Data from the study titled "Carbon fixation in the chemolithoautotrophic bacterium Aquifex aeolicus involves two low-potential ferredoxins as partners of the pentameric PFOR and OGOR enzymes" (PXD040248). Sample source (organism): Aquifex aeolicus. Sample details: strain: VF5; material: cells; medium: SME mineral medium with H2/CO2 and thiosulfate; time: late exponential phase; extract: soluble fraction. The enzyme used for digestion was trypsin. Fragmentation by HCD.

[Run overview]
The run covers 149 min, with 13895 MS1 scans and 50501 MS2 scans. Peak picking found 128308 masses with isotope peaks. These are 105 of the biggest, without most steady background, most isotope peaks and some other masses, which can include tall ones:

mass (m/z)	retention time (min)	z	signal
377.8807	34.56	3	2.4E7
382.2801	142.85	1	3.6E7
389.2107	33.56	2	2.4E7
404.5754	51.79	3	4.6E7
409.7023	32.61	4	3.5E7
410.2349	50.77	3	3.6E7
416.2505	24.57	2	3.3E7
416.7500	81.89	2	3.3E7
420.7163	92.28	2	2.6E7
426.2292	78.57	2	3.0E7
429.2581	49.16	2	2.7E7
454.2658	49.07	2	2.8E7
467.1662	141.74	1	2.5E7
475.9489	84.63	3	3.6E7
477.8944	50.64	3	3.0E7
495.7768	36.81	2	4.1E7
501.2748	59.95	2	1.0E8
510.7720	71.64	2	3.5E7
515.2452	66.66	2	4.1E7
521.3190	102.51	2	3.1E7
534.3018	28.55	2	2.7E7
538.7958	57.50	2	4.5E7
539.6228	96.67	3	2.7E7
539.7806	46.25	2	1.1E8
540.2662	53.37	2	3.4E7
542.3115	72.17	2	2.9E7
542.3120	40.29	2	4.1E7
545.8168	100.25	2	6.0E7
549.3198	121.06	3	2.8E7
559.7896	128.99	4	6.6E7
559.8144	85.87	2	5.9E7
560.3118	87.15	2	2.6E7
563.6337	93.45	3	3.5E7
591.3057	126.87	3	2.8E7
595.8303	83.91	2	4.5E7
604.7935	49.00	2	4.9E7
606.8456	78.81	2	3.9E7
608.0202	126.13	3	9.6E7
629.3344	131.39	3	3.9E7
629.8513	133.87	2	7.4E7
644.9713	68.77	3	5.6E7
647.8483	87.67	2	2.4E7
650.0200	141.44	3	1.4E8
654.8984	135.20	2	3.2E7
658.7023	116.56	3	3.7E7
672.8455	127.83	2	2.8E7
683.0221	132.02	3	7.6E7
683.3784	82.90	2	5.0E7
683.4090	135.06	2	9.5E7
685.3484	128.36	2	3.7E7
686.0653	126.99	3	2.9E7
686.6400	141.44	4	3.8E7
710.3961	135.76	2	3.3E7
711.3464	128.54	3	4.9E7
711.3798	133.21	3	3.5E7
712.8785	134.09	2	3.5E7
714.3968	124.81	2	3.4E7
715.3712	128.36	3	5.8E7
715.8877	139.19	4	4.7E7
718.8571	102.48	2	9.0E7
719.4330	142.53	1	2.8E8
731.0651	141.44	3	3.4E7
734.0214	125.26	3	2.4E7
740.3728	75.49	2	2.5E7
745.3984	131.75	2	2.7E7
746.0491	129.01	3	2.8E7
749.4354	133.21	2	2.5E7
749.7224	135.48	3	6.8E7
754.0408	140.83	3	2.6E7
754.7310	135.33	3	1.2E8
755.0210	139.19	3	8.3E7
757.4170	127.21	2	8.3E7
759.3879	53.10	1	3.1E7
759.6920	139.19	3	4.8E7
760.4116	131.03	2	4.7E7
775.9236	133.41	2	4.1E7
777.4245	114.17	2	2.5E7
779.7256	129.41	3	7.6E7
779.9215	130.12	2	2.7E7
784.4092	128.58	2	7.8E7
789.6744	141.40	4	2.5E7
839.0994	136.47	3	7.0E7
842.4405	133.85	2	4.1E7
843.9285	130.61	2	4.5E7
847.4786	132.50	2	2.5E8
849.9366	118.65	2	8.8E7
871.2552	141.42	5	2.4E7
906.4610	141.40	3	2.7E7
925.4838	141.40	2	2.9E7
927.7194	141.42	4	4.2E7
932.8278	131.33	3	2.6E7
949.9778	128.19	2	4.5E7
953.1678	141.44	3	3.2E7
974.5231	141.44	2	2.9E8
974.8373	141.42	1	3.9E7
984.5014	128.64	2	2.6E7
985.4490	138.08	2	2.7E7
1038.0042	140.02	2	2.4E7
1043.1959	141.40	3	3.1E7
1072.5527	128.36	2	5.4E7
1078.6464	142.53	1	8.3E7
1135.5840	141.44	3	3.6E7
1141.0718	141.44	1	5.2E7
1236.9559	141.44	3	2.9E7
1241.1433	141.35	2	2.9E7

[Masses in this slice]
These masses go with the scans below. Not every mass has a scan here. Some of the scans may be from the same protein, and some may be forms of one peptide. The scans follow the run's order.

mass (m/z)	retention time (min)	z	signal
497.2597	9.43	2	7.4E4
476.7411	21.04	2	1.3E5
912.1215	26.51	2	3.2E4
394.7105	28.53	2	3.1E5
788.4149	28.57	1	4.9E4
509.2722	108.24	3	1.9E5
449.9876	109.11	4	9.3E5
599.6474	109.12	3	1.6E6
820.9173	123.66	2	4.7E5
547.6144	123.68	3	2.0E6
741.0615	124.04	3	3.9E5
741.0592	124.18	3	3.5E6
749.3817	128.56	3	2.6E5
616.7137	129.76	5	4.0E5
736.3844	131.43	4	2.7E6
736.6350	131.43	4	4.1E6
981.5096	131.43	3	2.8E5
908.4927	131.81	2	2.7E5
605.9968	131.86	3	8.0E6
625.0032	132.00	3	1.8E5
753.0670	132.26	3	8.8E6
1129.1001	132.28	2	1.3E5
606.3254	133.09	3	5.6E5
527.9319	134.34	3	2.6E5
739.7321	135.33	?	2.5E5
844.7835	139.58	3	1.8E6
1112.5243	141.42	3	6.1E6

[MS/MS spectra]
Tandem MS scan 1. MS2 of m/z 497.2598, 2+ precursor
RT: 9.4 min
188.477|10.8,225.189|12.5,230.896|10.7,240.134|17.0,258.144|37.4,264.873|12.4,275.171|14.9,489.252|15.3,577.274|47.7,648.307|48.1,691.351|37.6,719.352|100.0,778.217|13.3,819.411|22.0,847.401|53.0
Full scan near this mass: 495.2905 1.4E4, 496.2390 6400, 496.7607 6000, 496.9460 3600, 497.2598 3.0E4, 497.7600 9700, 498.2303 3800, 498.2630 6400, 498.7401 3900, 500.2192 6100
Ion assignments:
275.171	y2
577.274	b4
648.307	b5
719.352	b6
847.401	b7
258.144	y2-NH3
691.351	y6-H2O
819.411	y7-H2O
Shortlist:
1. RQYEAAQK: confident
From: Uncharacterized protein aq_271 (aq_271, O66628)

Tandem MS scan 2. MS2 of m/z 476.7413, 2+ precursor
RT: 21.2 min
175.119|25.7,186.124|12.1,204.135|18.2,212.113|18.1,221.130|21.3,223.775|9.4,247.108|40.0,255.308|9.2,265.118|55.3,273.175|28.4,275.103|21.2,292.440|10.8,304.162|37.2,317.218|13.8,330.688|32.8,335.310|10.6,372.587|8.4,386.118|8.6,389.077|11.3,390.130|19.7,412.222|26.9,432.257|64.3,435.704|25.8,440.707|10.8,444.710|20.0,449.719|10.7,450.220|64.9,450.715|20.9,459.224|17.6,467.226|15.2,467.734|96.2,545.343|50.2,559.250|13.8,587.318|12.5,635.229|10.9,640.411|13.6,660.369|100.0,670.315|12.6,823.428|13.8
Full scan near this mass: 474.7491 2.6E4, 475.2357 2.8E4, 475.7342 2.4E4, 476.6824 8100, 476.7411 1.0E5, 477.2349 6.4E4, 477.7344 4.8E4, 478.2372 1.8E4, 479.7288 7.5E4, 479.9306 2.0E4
Ion assignments:
175.119	y1
304.162	y2
432.257	y3
545.343	y4
273.175	y4²⁺
660.369	y5
330.688	y5²⁺
823.428	y6
412.222	y6²⁺
275.103	b2-H2O
390.130	b3-H2O
265.118	a2
467.734	precursor-H2O²⁺
Shortlist:
1. EYDLKER: confident
From: Uncharacterized protein aq_271 (aq_271, O66628)

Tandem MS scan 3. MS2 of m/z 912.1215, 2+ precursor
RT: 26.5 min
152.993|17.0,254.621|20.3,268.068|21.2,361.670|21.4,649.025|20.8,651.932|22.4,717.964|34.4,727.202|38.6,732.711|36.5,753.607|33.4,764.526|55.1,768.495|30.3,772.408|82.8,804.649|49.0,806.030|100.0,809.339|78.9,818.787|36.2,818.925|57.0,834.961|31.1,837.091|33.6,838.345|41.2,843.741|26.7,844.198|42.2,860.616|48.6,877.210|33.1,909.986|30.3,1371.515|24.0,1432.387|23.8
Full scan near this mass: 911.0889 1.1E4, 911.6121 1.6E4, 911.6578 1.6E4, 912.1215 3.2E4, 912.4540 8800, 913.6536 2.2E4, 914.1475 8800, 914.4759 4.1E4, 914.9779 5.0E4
Ion assignments: nothing assigned
Shortlist: no confident match

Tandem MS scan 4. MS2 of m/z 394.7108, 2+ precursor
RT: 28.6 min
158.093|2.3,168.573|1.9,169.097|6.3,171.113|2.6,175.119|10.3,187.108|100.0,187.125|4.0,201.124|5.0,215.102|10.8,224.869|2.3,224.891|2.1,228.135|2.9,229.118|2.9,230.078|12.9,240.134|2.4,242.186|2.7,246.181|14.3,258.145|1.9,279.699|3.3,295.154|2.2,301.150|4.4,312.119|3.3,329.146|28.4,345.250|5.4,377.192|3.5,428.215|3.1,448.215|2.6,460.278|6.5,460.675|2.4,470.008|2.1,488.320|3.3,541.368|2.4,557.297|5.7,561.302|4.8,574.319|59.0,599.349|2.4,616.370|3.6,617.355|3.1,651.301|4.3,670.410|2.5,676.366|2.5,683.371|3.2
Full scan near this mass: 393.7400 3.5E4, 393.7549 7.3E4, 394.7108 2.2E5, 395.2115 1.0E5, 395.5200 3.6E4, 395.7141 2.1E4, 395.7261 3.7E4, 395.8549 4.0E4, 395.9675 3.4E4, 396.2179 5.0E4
Ion assignments:
246.181	y2
345.250	y3
460.278	y4
574.319	y5
215.102	b2
329.146	b3
557.297	y5-NH3
312.119	b3-NH3
187.108	a2
301.150	a3
230.078	internal ND
428.215	internal VNDV
Shortlist:
1. DVNDVVK: probable
From: Uncharacterized protein aq_271 (aq_271, O66628)

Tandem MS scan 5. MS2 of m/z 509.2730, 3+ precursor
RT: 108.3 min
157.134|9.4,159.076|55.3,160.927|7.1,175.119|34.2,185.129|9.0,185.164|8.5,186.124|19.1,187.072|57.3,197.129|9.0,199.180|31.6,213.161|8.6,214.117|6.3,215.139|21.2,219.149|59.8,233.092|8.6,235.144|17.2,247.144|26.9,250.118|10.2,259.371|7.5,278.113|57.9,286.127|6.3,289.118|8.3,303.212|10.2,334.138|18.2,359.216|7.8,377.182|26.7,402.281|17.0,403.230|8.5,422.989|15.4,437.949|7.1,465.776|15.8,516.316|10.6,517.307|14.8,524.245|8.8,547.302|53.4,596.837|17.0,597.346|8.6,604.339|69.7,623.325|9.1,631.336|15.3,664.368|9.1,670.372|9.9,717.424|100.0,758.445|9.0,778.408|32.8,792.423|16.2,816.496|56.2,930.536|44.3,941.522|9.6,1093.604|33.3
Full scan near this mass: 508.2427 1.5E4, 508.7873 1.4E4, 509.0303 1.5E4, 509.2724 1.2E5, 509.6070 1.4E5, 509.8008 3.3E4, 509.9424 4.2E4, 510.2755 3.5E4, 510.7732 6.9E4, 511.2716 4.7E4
Ion assignments:
175.119	y1
303.212	y2
402.281	y3
517.307	y4
604.339	y5
717.424	y6
359.216	y6²⁺
816.496	y7
930.536	y8
465.776	y8²⁺
1093.604	y9
547.302	y9²⁺
596.837	y10²⁺
670.372	y11²⁺
187.072	b2
334.138	b3
159.076	a2
185.164	internal VL-CO
186.124	internal NV-CO
213.161	internal VL
214.117	internal NV
219.149	internal FV-CO
247.144	internal FV
250.118	internal YN-CO
278.113	internal YN
377.182	internal VYN
Shortlist:
1. GEFVYNVLSDVKR: confident
From: Uncharacterized protein aq_271 (aq_271, O66628)

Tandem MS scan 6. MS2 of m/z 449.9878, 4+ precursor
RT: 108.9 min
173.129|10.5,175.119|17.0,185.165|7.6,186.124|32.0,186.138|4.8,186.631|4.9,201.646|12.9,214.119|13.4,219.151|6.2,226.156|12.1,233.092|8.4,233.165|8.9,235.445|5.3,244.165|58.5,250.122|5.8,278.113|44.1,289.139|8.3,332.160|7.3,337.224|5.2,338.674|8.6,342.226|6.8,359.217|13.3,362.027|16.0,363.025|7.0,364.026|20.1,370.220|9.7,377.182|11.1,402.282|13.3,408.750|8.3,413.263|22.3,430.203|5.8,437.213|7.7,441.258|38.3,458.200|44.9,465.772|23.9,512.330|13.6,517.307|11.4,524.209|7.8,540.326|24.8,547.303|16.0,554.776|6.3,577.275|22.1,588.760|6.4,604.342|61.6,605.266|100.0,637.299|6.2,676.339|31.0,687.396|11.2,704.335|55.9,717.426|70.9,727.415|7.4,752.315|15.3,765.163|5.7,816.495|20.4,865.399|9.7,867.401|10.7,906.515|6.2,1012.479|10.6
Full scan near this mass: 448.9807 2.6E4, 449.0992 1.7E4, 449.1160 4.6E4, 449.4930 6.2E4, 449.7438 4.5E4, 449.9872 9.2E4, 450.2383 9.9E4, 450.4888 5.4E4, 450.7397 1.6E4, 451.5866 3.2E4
Against scan 5, the neutral mass is about 271.12 Da heavier. Shared peaks include that scan's y3, y4, y5, y6, y6²⁺, y7, y8²⁺ and y9²⁺. Moved by the same mass: scan 5's b2 to 458.200 (b4 here), b3 to 605.266 (b5 here).
Ion assignments:
175.119	y1
402.282	y3
201.646	y3²⁺
517.307	y4
604.342	y5
717.426	y6
359.217	y6²⁺
816.495	y7
408.750	y7²⁺
465.772	y8²⁺
547.303	y9²⁺
458.200	b4
605.266	b5
704.335	b6
867.401	b7
430.203	a4
577.275	a5
676.339	a6
186.124	internal NV-CO
214.119	internal NV
278.113	internal YN
377.182	internal VYN
Shortlist:
1. DRGEFVYNVLSDVKR: confident
From: Uncharacterized protein aq_271 (aq_271, O66628)

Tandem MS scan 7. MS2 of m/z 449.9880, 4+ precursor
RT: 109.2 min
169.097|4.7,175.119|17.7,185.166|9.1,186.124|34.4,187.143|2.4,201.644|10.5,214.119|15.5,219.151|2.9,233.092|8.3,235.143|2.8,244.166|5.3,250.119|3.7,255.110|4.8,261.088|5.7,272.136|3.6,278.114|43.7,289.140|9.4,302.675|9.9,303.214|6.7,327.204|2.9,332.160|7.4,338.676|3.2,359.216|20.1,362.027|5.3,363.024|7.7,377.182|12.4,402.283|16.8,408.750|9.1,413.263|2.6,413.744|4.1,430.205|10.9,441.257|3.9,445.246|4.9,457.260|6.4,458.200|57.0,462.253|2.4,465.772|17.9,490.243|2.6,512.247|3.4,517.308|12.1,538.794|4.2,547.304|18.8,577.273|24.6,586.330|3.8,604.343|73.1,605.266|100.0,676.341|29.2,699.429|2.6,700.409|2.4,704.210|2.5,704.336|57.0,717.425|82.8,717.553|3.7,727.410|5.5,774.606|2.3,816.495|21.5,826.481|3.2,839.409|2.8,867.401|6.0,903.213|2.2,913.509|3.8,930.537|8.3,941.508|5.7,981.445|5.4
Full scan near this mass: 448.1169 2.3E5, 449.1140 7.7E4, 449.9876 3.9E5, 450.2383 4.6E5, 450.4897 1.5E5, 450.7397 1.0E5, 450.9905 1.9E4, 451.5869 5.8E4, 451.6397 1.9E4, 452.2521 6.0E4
The same precursor as scan 6 and at about the same time. Shared peaks include that scan's y4, y5, y6, y6²⁺, y7, y7²⁺, y8²⁺ and y9²⁺.
Ion assignments:
175.119	y1
303.214	y2
402.283	y3
201.644	y3²⁺
517.308	y4
604.343	y5
302.675	y5²⁺
717.425	y6
359.216	y6²⁺
816.495	y7
408.750	y7²⁺
930.537	y8
465.772	y8²⁺
547.304	y9²⁺
272.136	b2
458.200	b4
605.266	b5
704.336	b6
867.401	b7
981.445	b8
586.330	y5-H2O
913.509	y8-NH3
457.260	y8-NH3²⁺
538.794	y9-NH3²⁺
255.110	b2-NH3
430.205	a4
577.273	a5
676.341	a6
839.409	a7
186.124	internal NV-CO
214.119	internal NV
250.119	internal YN-CO
278.114	internal YN
327.204	internal NVL
377.182	internal VYN
490.243	internal RGEF
Shortlist:
1. DRGEFVYNVLSDVKR: confident
From: Uncharacterized protein aq_271 (aq_271, O66628)

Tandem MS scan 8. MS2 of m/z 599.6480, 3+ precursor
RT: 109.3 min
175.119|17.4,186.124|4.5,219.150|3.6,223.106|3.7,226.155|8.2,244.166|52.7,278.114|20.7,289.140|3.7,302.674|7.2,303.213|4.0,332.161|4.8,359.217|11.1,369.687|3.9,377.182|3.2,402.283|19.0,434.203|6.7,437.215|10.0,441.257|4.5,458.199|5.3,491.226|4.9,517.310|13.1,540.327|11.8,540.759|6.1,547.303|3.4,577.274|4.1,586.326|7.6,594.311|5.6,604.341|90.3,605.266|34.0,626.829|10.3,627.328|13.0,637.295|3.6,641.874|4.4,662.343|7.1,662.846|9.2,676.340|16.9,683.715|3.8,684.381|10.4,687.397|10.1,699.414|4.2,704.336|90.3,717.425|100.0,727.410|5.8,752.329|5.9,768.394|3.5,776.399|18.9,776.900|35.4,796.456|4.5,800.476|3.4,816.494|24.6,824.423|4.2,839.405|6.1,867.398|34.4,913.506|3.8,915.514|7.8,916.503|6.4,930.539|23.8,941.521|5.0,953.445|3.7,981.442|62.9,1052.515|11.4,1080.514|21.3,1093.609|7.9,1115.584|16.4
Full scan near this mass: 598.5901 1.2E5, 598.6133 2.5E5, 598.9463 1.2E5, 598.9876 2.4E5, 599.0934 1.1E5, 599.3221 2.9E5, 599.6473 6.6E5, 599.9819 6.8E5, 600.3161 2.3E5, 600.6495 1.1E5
The same neutral mass as scan 6, at another charge and at about the same time. The peaks in common include scan 6's y1, y3, y4, y5, y6, y6²⁺, y7 and y9²⁺.
Ion assignments:
175.119	y1
303.213	y2
402.283	y3
517.310	y4
604.341	y5
302.674	y5²⁺
717.425	y6
359.217	y6²⁺
816.494	y7
930.539	y8
1093.609	y9
547.303	y9²⁺
458.199	b4
605.266	b5
704.336	b6
867.398	b7
434.203	b7²⁺
981.442	b8
491.226	b8²⁺
1080.514	b9
540.759	b9²⁺
586.326	y5-H2O
699.414	y6-H2O
913.506	y8-NH3
577.274	a5
676.340	a6
839.405	a7
953.445	a8
1052.515	a9
278.114	internal YN
377.182	internal VYN
Shortlist:
1. DRGEFVYNVLSDVKR: confident
From: Uncharacterized protein aq_271 (aq_271, O66628)
Further peaks fit a co-eluting peptide: RGGVAVFIDAEHALDPK [z=3] - y2 244.166, b5 441.257, b6 540.327, b7 687.397, b8 800.476, b11 1115.584

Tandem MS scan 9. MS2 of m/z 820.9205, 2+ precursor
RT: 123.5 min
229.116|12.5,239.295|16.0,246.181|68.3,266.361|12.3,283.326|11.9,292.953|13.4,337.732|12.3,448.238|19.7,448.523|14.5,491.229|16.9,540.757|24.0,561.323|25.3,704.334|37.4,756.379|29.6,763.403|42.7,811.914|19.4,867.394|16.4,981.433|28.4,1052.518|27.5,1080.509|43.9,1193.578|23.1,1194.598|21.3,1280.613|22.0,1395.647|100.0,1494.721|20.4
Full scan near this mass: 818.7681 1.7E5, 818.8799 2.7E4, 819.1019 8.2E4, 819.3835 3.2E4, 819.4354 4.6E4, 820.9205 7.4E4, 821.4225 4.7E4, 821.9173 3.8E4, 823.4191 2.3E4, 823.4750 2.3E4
Compared with scan 6, the neutral mass is about 156.10 Da lighter. Shared peaks include scan 6's b6 and b7. Moved by the same mass: scan 6's y3 to 246.181 (y2 here), y5 to 448.238 (y4 here), y6 to 561.323 (y5 here).
Ion assignments:
246.181	y2
448.238	y4
561.323	y5
763.403	y13²⁺
704.334	b6
867.394	b7
981.433	b8
491.229	b8²⁺
1080.509	b9
540.757	b9²⁺
1193.578	b10
1280.613	b11
1395.647	b12
1494.721	b13
1052.518	a9
811.914	precursor-H2O²⁺
Shortlist:
1. DRGEFVYNVLSDVK: confident
From: Uncharacterized protein aq_271 (aq_271, O66628)

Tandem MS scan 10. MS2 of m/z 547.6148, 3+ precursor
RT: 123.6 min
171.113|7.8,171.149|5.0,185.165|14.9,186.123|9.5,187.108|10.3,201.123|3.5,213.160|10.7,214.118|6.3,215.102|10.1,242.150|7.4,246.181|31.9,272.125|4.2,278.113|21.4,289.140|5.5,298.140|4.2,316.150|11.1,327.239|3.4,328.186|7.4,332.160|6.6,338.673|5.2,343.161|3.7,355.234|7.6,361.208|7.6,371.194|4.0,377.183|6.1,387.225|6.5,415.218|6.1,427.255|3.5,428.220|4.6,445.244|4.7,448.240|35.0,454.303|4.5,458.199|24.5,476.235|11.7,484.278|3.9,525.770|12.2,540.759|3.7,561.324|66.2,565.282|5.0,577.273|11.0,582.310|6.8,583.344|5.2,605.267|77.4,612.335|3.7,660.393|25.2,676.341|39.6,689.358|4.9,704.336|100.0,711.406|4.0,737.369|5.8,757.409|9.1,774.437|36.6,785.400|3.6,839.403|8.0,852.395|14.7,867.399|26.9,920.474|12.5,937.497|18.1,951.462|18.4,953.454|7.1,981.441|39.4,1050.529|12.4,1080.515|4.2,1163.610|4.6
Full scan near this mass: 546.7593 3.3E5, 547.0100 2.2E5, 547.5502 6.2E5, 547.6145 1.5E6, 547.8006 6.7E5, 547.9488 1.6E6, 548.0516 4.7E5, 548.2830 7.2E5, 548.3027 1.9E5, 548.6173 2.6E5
The same neutral mass as scan 9, in a different charge state and at about the same time. Shared peaks include that scan's b6, b7, b8, b9, b9²⁺, y2, y4 and y5.
Ion assignments:
246.181	y2
361.208	y3
448.240	y4
561.324	y5
660.393	y6
774.437	y7
937.497	y8
458.199	b4
605.267	b5
704.336	b6
867.399	b7
981.441	b8
1080.515	b9
540.759	b9²⁺
757.409	y7-NH3
920.474	y8-NH3
577.273	a5
676.341	a6
839.403	a7
185.165	internal VL-CO
186.123	internal NV-CO
187.108	internal DV-CO
201.123	internal LS
213.160	internal VL
214.118	internal NV
215.102	internal DV
278.113	internal YN
298.140	internal LSD-H2O
316.150	internal LSD
377.183	internal VYN
415.218	internal VLSD
Shortlist:
1. DRGEFVYNVLSDVK: confident
From: Uncharacterized protein aq_271 (aq_271, O66628)
Further peaks fit a co-eluting peptide: VAALVEAGVDVIVVDTAHGHSK [z=4] - b2 171.113, b3 242.150, b4 355.234, b5 454.303, y5 565.282, b6 583.344, b8 711.406, y7 737.369, y8 852.395, y9 951.462, y10 1050.529, y11 1163.610

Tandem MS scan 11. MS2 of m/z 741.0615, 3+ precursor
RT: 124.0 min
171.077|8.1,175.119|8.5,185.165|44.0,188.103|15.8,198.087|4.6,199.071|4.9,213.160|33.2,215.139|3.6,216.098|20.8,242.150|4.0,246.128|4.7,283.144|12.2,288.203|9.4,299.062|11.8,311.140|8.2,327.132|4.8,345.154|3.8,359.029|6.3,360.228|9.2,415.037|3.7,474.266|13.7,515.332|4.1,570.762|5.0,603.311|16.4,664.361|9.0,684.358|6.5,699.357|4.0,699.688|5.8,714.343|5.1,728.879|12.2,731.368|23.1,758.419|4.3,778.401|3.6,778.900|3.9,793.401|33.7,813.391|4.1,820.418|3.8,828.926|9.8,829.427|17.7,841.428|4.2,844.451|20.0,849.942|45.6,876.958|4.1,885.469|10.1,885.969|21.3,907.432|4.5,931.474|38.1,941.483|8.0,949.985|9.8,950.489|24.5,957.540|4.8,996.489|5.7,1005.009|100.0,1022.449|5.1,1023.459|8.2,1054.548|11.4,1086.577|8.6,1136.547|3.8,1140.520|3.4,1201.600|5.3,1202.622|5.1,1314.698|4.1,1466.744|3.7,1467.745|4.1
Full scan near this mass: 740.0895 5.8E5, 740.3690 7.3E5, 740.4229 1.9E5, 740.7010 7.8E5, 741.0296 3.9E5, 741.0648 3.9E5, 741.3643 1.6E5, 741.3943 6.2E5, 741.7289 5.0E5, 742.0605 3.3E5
Ion assignments:
175.119	y1
515.332	y4
758.419	y6
664.361	y11²⁺
728.879	y12²⁺
793.401	y13²⁺
849.942	y14²⁺
931.474	y15²⁺
1005.009	y16²⁺
1054.548	y17²⁺
213.160	b2
360.228	b3
841.428	y14-NH3²⁺
996.489	y16-NH3²⁺
185.165	a2
283.144	internal FY-CO
311.140	internal FY
Shortlist:
1. IVFYIEENREGINEIVQR: confident
From: Uncharacterized protein aq_271 (aq_271, O66628)

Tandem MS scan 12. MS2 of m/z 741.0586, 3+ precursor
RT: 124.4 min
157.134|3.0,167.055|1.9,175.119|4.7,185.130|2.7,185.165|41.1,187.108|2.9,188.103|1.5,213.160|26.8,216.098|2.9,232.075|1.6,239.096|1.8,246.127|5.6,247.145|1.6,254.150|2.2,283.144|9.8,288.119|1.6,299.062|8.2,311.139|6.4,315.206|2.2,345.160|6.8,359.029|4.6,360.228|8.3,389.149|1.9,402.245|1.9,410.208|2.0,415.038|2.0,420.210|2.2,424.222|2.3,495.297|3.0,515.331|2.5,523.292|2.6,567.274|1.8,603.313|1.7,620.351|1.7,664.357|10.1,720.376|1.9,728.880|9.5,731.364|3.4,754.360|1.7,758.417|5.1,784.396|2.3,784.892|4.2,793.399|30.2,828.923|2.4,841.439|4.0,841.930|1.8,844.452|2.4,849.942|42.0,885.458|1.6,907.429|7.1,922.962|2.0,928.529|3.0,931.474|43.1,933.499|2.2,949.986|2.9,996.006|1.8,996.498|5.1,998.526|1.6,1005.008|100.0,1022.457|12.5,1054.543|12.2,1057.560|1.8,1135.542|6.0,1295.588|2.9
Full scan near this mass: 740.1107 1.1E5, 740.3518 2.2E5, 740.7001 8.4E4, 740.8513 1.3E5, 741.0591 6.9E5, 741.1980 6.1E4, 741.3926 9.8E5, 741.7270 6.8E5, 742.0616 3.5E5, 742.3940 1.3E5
The same precursor as scan 11 and at about the same time. Recurring here: scan 11's y6, y11²⁺, y12²⁺, y13²⁺, y14²⁺, y15²⁺, y16²⁺ and y17²⁺.
Ion assignments:
175.119	y1
402.245	y3
515.331	y4
758.417	y6
928.529	y8
1057.560	y9
664.357	y11²⁺
728.880	y12²⁺
793.399	y13²⁺
849.942	y14²⁺
931.474	y15²⁺
1005.008	y16²⁺
1054.543	y17²⁺
213.160	b2
360.228	b3
523.292	b4
784.396	y13-H2O²⁺
784.892	y13-NH3²⁺
922.962	y15-NH3²⁺
996.006	y16-H2O²⁺
996.498	y16-NH3²⁺
185.165	a2
495.297	a4
247.145	internal VF
283.144	internal FY-CO
311.139	internal FY
410.208	internal VFY
424.222	internal FYI
Shortlist:
1. IVFYIEENREGINEIVQR: confident
From: Uncharacterized protein aq_271 (aq_271, O66628)

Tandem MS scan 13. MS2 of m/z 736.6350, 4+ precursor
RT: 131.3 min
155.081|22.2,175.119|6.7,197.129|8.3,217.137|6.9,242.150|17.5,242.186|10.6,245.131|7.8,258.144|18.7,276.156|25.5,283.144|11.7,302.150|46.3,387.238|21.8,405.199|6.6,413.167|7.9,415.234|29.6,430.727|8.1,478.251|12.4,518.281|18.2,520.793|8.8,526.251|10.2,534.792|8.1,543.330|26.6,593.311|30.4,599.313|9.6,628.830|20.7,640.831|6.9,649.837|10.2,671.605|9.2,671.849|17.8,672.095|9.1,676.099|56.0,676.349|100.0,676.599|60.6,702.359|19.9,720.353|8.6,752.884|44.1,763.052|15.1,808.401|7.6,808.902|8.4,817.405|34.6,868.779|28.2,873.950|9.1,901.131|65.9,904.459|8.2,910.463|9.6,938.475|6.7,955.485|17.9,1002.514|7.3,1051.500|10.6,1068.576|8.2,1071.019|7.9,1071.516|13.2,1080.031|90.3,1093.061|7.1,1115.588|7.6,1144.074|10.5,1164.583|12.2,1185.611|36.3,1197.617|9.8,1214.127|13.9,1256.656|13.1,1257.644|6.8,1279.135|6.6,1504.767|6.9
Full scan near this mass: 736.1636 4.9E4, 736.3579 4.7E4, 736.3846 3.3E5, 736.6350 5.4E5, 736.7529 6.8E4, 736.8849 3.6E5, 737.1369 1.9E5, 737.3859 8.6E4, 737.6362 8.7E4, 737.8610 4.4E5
Ion assignments:
276.156	y2
405.199	y3
518.281	y4
430.727	y7²⁺
1185.611	y10
593.311	y10²⁺
1256.656	y11
628.830	y11²⁺
702.359	y12²⁺
1504.767	y13
752.884	y13²⁺
817.405	y14²⁺
873.950	y15²⁺
938.475	y16²⁺
1080.031	y19²⁺
720.353	y19³⁺
1144.074	y20²⁺
763.052	y20³⁺
868.779	y23³⁺
901.131	y24³⁺
676.099	y24⁴⁺
242.150	b3
258.144	y2-H2O
808.401	y14-H2O²⁺
808.902	y14-NH3²⁺
1071.019	y19-H2O²⁺
155.081	internal PG
242.186	internal LK
302.150	internal PGF
413.167	internal PGEE
415.234	internal IPGF
526.251	internal PGEEI
543.330	internal PGFLK
676.349	y24⁴⁺+i
676.599	y24⁴⁺+2i
1071.516	y19-H2O²⁺+i
Shortlist:
1. GAIPGFLKPGEEIETFAPLDRADLEEK at M+1: confident
From: Uncharacterized protein aq_271 (aq_271, O66628)

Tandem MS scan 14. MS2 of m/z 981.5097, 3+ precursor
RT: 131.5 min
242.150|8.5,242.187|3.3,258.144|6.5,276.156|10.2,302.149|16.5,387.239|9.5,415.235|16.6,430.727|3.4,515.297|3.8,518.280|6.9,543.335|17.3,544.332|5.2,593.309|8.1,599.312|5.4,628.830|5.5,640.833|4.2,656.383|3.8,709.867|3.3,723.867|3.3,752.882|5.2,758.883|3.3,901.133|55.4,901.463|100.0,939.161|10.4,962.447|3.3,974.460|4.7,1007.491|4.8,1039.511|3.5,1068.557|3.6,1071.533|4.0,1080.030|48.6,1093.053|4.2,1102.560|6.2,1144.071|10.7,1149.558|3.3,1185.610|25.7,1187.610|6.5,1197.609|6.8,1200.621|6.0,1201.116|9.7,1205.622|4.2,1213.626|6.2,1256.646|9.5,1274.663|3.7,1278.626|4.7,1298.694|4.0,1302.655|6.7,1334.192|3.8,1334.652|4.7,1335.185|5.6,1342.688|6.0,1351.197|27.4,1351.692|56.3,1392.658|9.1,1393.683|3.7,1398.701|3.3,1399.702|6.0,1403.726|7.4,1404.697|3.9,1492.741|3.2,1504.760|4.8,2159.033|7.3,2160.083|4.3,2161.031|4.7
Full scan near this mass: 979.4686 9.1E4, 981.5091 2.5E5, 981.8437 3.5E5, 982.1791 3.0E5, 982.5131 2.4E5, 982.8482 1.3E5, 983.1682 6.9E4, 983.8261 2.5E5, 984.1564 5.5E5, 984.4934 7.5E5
Ion assignments:
276.156	y2
518.280	y4
430.727	y7²⁺
1185.610	y10
593.309	y10²⁺
1256.646	y11
628.830	y11²⁺
1403.726	y12
1504.760	y13
752.882	y13²⁺
2159.033	y19
1080.030	y19²⁺
1144.071	y20²⁺
1200.621	y21²⁺
1302.655	y23²⁺
1351.197	y24²⁺
901.133	y24³⁺
242.150	b3
656.383	b7
1334.192	b25²⁺
1398.701	b26²⁺
258.144	y2-H2O
1071.533	y9-NH3
1342.688	y24-NH3²⁺
302.149	internal PGF
415.235	internal IPGF
901.463	y24³⁺+i
1201.116	y21²⁺+i
1351.692	y24²⁺+i
Shortlist:
1. GAIPGFLKPGEEIETFAPLDRADLEEK: confident
From: Uncharacterized protein aq_271 (aq_271, O66628)

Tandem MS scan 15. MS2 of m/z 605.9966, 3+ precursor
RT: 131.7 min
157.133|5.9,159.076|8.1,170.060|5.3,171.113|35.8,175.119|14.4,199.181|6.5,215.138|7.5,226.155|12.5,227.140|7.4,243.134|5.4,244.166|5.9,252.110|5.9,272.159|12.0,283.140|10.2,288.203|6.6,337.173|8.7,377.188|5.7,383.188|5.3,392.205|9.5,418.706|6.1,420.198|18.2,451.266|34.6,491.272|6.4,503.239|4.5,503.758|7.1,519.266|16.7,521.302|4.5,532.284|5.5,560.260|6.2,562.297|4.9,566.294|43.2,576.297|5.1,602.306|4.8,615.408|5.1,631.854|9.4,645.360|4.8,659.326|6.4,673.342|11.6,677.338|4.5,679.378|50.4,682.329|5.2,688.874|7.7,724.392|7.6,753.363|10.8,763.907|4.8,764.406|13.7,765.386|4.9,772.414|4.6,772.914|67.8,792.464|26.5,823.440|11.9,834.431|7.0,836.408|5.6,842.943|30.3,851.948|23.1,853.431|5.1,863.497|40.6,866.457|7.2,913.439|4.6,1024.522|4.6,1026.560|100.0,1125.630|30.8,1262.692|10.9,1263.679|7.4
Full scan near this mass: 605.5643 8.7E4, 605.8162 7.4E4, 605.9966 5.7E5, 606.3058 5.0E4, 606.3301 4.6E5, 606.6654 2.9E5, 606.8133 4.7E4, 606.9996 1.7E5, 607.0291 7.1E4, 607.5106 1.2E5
Ion assignments:
175.119	y1
288.203	y2
451.266	y3
566.294	y4
679.378	y5
792.464	y6
863.497	y7
1026.560	y8
1125.630	y9
1262.692	y10
631.854	y10²⁺
688.874	y11²⁺
724.392	y12²⁺
772.914	y13²⁺
823.440	y14²⁺
851.948	y15²⁺
171.113	b2
272.159	b3
1024.522	b10
763.907	y13-H2O²⁺
764.406	y13-NH3²⁺
842.943	y15-H2O²⁺
673.342	b7-H2O
337.173	b7-H2O²⁺
772.414	b8-H2O
503.758	b10-H2O²⁺
244.166	a3
159.076	internal GT
252.110	internal NH
283.140	internal PAN
420.198	internal PANH
519.266	internal PANHV
682.329	internal PANHVY
Shortlist:
1. IGTPANHVYALLDYLR: confident
From: Uncharacterized protein aq_271 (aq_271, O66628)

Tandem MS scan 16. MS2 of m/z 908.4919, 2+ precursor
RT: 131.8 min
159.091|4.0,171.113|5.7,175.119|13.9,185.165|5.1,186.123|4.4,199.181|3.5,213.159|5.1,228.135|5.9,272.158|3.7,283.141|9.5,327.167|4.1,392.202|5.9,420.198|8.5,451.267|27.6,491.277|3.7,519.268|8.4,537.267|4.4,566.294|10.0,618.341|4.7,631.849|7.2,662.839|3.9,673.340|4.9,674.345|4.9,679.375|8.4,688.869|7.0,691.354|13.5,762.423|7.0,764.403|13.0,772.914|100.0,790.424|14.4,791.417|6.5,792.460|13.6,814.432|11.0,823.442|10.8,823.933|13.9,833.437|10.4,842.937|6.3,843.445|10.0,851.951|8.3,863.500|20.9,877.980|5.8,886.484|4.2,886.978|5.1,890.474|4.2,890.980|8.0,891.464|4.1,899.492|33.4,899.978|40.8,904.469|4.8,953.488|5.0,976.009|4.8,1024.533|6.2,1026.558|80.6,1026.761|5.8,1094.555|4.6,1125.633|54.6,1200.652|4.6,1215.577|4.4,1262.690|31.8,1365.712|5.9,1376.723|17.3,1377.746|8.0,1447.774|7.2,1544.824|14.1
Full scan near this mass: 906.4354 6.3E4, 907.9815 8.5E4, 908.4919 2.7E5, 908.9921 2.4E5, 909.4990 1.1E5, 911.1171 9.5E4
Same neutral mass as scan 15, in a different charge state and at about the same time. The peaks in common include scan 15's y8, y9, y10, y10²⁺, y11²⁺, y13²⁺, y14²⁺ and y15²⁺.
Ion assignments:
175.119	y1
451.267	y3
566.294	y4
679.375	y5
792.460	y6
863.500	y7
1026.558	y8
1125.633	y9
1262.690	y10
631.849	y10²⁺
1376.723	y11
688.869	y11²⁺
1447.774	y12
1544.824	y13
772.914	y13²⁺
823.442	y14²⁺
851.951	y15²⁺
171.113	b2
272.158	b3
691.354	b7
790.424	b8
953.488	b9
1024.533	b10
1365.712	b13
764.403	y13-NH3²⁺
814.432	y14-H2O²⁺
842.937	y15-H2O²⁺
843.445	y15-NH3²⁺
537.267	b6-NH3
673.340	b7-H2O
762.423	a8
899.492	precursor-H2O²⁺
899.978	precursor-NH3²⁺
283.141	internal PAN
327.167	internal GTPA
420.198	internal PANH
519.268	internal PANHV
Shortlist:
1. IGTPANHVYALLDYLR: confident
From: Uncharacterized protein aq_271 (aq_271, O66628)

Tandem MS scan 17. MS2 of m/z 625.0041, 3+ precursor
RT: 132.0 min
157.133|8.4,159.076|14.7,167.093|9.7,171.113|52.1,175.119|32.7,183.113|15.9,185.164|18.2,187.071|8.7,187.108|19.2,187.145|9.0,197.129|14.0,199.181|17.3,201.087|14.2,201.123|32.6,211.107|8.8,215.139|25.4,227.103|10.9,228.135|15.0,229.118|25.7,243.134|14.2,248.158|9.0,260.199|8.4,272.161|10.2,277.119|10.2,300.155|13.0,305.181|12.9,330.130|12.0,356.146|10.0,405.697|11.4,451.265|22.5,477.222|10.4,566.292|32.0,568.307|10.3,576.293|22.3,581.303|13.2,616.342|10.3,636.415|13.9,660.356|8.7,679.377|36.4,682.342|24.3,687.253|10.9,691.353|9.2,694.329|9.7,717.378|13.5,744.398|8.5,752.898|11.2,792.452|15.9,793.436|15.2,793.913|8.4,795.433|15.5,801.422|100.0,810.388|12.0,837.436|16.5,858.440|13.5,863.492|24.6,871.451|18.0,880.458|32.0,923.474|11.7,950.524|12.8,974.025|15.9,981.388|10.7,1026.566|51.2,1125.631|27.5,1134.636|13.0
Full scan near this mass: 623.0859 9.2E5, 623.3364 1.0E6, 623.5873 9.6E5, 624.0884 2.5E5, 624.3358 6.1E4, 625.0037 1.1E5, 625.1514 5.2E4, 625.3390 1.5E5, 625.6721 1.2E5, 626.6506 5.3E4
Compared with scan 16, the neutral mass is about 57.02 Da heavier. Shared peaks include that scan's y1, y3, y4, y5, y6, y7, y8 and y9. Moved by the same mass, divided by the ion's charge: scan 16's y10²⁺ to 660.356, y11²⁺ to 717.378, y13²⁺ to 801.422, y15²⁺ to 880.458.
Ion assignments:
175.119	y1
451.265	y3
566.292	y4
679.377	y5
792.452	y6
863.492	y7
1026.566	y8
1125.631	y9
660.356	y10²⁺
717.378	y11²⁺
752.898	y12²⁺
801.422	y13²⁺
880.458	y15²⁺
171.113	b2
272.161	b3
871.451	y15-H2O²⁺
159.076	internal GT
201.123	internal LD-CO
229.118	internal LD
477.222	internal PANH[Carbamidomethyl]
Shortlist:
1. IGTPANH[Carbamidomethyl]VYALLDYLR: likely
From: Uncharacterized protein aq_271 (aq_271, O66628), if the peptide is right

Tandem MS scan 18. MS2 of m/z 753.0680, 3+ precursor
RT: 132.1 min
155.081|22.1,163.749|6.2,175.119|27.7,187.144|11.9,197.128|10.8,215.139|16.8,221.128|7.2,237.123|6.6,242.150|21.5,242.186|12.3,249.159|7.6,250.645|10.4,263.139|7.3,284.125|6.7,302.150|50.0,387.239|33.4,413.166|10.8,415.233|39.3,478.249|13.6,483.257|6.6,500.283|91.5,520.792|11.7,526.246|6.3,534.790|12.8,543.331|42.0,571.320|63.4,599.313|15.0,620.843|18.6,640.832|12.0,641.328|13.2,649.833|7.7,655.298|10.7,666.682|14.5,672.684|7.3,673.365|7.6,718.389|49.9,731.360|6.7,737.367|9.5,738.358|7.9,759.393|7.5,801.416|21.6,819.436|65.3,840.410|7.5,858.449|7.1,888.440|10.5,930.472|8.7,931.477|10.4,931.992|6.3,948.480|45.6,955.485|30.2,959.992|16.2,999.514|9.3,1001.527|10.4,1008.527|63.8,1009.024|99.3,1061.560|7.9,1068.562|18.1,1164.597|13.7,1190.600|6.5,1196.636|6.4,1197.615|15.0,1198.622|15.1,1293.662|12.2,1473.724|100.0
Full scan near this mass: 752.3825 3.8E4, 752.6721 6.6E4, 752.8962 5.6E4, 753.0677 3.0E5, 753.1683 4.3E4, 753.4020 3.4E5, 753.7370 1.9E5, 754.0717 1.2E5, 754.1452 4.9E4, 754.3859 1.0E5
Relative to scan 14, the neutral mass is about 685.33 Da lighter. Recurring here: that scan's b3. Moved by the same mass, divided by the ion's charge: scan 14's y10 to 500.283 (y4 here), y10²⁺ to 250.645 (y4²⁺ here), y11 to 571.320 (y5 here), y12 to 718.389 (y6 here), y13 to 819.436 (y7 here).
Ion assignments:
175.119	y1
500.283	y4
250.645	y4²⁺
571.320	y5
718.389	y6
819.436	y7
948.480	y8
1061.560	y9
1190.600	y10
1473.724	y13
737.367	y13²⁺
801.416	y14²⁺
959.992	y17²⁺
1008.527	y18²⁺
672.684	y18³⁺
242.150	b3
1196.636	b12
483.257	y4-NH3
930.472	y8-H2O
999.514	y18-H2O²⁺
155.081	internal PG
242.186	internal LK
284.125	internal PGE
302.150	internal PGF
413.166	internal PGEE
415.233	internal IPGF
543.331	internal PGFLK
1009.024	y18²⁺+i
Shortlist:
1. GAIPGFLKPGEEIETFAPLDR: confident
From: Uncharacterized protein aq_271 (aq_271, O66628)

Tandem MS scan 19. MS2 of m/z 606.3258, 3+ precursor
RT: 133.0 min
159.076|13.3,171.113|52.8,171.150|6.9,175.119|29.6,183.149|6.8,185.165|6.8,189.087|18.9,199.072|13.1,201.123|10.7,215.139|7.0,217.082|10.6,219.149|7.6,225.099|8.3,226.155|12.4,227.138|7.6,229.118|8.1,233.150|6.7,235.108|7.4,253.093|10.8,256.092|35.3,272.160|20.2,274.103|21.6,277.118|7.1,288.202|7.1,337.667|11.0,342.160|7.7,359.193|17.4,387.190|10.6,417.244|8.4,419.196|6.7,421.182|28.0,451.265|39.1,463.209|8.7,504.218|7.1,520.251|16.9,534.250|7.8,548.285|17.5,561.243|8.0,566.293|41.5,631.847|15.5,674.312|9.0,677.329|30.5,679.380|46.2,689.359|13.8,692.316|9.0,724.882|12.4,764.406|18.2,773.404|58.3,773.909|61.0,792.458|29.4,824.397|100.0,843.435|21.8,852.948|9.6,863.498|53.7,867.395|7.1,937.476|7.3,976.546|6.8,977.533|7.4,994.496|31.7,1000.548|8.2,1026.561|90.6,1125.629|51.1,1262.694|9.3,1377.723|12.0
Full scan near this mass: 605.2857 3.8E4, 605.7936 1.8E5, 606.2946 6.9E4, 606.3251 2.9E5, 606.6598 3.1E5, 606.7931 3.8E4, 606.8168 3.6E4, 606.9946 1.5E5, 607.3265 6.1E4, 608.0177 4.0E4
Relative to scan 16, the neutral mass is about 0.99 Da heavier. Recurring here: that scan's y4, y5, y6, y7, y8, y9, y10 and y10²⁺. Shifted by that mass, divided by the ion's charge: scan 16's y11 to 1377.723, y11²⁺ to 689.359, y13²⁺ to 773.404.
Ion assignments:
175.119	y1
288.202	y2
451.265	y3
566.293	y4
679.380	y5
792.458	y6
863.498	y7
1026.561	y8
1125.629	y9
1262.694	y10
631.847	y10²⁺
1377.723	y11
689.359	y11²⁺
724.882	y12²⁺
773.404	y13²⁺
171.113	b2
272.160	b3
548.285	y4-H2O
764.406	y13-H2O²⁺
843.435	y15-H2O²⁺
337.667	b7-H2O²⁺
159.076	internal GT
201.123	internal LD-CO
225.099	internal N[Deamidated]H-CO
229.118	internal LD
235.108	internal YA
253.093	internal N[Deamidated]H
421.182	internal PAN[Deamidated]H
520.251	internal PAN[Deamidated]HV
773.909	y13²⁺+i
Shortlist:
1. IGTPAN[Deamidated]HVYALLDYLR: confident
From: Uncharacterized protein aq_271 (aq_271, O66628)

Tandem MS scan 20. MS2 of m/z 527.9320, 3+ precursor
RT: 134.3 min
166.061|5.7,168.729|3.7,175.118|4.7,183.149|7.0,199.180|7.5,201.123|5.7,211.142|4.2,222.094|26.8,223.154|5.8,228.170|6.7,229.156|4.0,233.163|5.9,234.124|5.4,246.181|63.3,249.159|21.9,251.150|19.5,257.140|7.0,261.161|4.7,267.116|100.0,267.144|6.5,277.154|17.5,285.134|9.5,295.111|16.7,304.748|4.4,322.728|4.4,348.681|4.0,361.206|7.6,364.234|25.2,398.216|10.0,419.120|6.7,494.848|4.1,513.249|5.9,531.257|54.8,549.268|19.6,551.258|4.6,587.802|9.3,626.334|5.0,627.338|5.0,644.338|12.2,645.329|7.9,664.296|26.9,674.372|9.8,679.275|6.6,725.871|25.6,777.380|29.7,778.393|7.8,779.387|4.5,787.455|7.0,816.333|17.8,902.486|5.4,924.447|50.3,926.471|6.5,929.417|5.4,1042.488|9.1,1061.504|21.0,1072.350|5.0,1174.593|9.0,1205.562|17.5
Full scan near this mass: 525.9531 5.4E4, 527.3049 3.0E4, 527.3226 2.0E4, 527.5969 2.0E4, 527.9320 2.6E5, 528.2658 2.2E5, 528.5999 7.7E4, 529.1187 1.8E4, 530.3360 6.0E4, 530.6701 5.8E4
Ion assignments:
246.181	y2
361.206	y3
549.268	y5
664.296	y6
777.380	y7
924.447	y8
1061.504	y9
531.257	y9²⁺
1174.593	y10
587.802	y10²⁺
644.338	y11²⁺
725.871	y12²⁺
295.111	b2
228.170	y2-H2O
229.156	y2-NH3
267.116	a2
223.154	internal LH-CO
233.163	internal FL-CO
249.159	internal YL-CO
251.150	internal LH
257.140	internal HF-CO
261.161	internal FL
277.154	internal YL
285.134	internal HF
364.234	internal LLH
398.216	internal LHF
419.120	internal DGMD
Shortlist:
1. MYLLHFLDGMDVK: confident
From: Uncharacterized protein aq_271 (aq_271, O66628)

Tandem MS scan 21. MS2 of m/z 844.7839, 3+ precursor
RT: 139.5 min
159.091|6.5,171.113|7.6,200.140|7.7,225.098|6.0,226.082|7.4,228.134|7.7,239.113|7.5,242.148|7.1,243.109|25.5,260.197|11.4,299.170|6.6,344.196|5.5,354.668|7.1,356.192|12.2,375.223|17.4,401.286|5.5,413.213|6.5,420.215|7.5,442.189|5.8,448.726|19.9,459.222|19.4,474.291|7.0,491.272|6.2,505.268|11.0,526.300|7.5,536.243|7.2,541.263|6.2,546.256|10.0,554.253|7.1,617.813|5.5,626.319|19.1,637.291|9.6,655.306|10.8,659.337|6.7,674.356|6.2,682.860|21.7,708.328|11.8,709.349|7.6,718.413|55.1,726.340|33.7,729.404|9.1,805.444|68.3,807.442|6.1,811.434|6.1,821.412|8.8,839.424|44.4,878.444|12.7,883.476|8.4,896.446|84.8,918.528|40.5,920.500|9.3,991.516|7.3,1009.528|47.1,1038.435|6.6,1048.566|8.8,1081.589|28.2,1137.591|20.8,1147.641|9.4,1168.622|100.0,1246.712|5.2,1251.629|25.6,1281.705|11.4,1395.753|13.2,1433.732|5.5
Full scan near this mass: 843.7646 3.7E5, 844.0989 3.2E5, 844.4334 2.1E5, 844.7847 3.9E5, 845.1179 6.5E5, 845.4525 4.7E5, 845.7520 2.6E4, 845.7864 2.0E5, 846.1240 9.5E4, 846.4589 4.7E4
Ion assignments:
260.197	y2
375.223	y3
474.291	y4
718.413	y6
805.444	y7
918.528	y8
1081.589	y9
1168.622	y10
1281.705	y11
1395.753	y12
239.113	b2
554.253	b5
655.306	b6
726.340	b7
839.424	b8
420.215	b8²⁺
896.446	b9
448.726	b9²⁺
1009.528	b10
505.268	b10²⁺
1137.591	b11
1251.629	b12
626.319	b12²⁺
682.860	b13²⁺
536.243	b5-H2O
637.291	b6-H2O
708.328	b7-H2O
354.668	b7-H2O²⁺
821.412	b8-H2O
991.516	b10-H2O
1433.732	b14-H2O
811.434	a8
171.113	internal LG
200.140	internal NI-CO
228.134	internal NI
242.148	internal IQ
243.109	internal QN
299.170	internal GIQ
344.196	internal PFV
356.192	internal IQN
413.213	internal GIQN
459.222	internal PFVD
Shortlist:
1. HTDSLTALGIQNISYISPFVDLK: confident
From: Uncharacterized protein aq_271 (aq_271, O66628)

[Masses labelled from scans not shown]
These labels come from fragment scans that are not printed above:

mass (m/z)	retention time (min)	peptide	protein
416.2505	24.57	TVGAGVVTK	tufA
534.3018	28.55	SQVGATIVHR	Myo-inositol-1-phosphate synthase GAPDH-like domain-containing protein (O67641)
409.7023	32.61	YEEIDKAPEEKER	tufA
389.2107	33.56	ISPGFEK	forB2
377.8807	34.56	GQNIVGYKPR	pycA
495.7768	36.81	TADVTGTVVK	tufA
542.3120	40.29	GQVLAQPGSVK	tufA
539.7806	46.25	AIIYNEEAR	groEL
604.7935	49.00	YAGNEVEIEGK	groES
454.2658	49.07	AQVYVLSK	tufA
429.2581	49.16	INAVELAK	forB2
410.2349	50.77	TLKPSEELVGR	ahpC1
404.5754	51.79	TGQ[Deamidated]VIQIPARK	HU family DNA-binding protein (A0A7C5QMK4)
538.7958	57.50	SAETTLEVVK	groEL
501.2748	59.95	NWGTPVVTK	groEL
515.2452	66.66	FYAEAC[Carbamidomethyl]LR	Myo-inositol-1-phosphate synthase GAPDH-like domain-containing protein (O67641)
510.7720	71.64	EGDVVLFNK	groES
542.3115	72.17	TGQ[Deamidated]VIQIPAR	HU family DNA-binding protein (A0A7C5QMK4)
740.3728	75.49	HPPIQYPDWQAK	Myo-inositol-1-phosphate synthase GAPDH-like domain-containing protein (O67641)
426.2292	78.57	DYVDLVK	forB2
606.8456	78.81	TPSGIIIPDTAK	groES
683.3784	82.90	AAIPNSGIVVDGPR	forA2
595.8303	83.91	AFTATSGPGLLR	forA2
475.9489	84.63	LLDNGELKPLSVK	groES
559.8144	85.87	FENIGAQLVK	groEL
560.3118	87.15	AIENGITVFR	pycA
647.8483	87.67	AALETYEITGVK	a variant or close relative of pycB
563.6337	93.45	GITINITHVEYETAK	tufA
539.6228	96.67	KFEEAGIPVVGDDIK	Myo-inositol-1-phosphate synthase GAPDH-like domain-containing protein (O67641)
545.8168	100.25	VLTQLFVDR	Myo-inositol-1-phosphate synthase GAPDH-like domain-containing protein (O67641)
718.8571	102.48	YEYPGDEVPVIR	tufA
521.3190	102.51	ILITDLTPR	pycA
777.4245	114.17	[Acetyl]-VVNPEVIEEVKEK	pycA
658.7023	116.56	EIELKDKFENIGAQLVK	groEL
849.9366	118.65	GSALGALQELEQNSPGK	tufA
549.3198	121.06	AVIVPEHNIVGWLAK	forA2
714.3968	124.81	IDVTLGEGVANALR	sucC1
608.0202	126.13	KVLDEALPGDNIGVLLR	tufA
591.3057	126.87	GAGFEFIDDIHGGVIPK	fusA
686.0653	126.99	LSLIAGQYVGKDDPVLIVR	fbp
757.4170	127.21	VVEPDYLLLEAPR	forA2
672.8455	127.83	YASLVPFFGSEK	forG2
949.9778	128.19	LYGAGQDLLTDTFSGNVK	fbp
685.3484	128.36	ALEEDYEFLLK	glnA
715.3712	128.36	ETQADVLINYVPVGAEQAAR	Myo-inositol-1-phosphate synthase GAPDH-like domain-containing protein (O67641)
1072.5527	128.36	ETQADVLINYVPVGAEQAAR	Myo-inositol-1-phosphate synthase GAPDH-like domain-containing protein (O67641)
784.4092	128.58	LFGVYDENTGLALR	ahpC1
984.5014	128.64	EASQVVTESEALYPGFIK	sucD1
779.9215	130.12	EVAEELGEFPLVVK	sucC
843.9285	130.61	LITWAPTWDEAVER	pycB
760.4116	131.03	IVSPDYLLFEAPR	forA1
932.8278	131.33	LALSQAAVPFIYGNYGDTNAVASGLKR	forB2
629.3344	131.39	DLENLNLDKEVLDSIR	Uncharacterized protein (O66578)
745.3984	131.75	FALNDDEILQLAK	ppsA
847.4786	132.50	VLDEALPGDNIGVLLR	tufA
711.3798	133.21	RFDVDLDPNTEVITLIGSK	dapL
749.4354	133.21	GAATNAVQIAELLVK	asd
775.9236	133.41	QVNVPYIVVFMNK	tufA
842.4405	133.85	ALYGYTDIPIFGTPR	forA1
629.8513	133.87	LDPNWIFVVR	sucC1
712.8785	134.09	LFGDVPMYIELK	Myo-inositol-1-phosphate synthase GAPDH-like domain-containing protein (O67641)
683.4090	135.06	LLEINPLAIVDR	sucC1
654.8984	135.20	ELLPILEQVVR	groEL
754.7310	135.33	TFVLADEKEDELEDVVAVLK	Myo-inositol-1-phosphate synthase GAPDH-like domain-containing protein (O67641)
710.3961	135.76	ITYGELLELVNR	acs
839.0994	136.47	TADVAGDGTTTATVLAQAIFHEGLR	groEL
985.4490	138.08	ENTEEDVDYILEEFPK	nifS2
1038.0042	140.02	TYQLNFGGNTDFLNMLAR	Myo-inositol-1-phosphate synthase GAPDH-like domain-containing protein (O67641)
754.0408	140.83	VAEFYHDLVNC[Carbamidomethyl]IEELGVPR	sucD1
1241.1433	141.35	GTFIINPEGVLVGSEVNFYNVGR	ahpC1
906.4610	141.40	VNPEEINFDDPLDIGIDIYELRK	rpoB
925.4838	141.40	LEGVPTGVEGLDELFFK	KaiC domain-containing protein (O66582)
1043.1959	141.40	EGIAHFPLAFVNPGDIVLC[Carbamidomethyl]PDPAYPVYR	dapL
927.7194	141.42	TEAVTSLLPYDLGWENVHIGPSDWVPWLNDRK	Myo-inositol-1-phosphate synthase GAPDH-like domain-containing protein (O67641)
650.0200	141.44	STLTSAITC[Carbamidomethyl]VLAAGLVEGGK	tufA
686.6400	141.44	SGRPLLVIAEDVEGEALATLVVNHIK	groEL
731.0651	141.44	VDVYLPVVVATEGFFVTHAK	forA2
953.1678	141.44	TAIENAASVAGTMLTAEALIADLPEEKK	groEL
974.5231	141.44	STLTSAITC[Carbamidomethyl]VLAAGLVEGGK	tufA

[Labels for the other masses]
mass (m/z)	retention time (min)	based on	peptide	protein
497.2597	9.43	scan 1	RQYEAAQK	aq_271
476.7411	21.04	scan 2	EYDLKER	aq_271
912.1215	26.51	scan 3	unknown	-
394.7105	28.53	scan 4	DVNDVVK	aq_271
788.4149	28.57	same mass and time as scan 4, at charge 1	DVNDVVK	aq_271
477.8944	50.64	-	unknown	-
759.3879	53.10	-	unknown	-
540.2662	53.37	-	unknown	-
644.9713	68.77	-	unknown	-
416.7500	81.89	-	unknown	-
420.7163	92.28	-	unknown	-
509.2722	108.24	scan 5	GEFVYNVLSDVKR	aq_271
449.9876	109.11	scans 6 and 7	DRGEFVYNVLSDVKR	aq_271
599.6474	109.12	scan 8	DRGEFVYNVLSDVKR	aq_271
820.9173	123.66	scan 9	DRGEFVYNVLSDVK	aq_271
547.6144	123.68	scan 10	DRGEFVYNVLSDVK	aq_271
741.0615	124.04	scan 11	IVFYIEENREGINEIVQR	aq_271
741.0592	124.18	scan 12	IVFYIEENREGINEIVQR	aq_271
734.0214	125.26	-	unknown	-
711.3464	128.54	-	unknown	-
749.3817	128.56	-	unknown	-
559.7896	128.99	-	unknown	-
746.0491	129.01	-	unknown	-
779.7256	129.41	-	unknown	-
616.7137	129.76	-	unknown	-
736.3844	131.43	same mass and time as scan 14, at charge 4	GAIPGFLKPGEEIETFAPLDRADLEEK	aq_271
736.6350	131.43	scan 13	GAIPGFLKPGEEIETFAPLDRADLEEK at M+1	aq_271
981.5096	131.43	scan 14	GAIPGFLKPGEEIETFAPLDRADLEEK	aq_271
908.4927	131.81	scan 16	IGTPANHVYALLDYLR	aq_271
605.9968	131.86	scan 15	IGTPANHVYALLDYLR	aq_271
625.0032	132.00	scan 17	IGTPANH[Carbamidomethyl]VYALLDYLR (uncertain)	aq_271, if the peptide is right
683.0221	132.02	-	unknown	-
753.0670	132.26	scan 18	GAIPGFLKPGEEIETFAPLDR	aq_271
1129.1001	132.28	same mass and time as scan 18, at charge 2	GAIPGFLKPGEEIETFAPLDR	aq_271
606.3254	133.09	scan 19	IGTPAN[Deamidated]HVYALLDYLR	aq_271
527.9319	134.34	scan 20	MYLLHFLDGMDVK	aq_271
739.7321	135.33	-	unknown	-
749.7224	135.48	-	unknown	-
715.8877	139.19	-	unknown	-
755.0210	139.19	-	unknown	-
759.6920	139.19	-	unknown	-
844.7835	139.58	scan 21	HTDSLTALGIQNISYISPFVDLK	aq_271
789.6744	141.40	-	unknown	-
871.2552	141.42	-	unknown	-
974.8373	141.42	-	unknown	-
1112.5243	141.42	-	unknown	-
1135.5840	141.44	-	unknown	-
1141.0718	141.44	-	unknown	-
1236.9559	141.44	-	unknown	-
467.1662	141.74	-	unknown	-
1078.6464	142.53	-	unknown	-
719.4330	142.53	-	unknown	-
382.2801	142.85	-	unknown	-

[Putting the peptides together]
- Scans 1, 2, 4, 5, 6, 7, 8, 9, 10, 11, 12, 13, 14, 15, 16, 18, 19, 20 and 21: 12 peptides of Uncharacterized protein aq_271 (aq_271, O66628). These scans cover residues 11-26, 34-47, 118-140, 243-255, 321-365 and 378-399 of its 403 residues. Scan 17 may belong here too.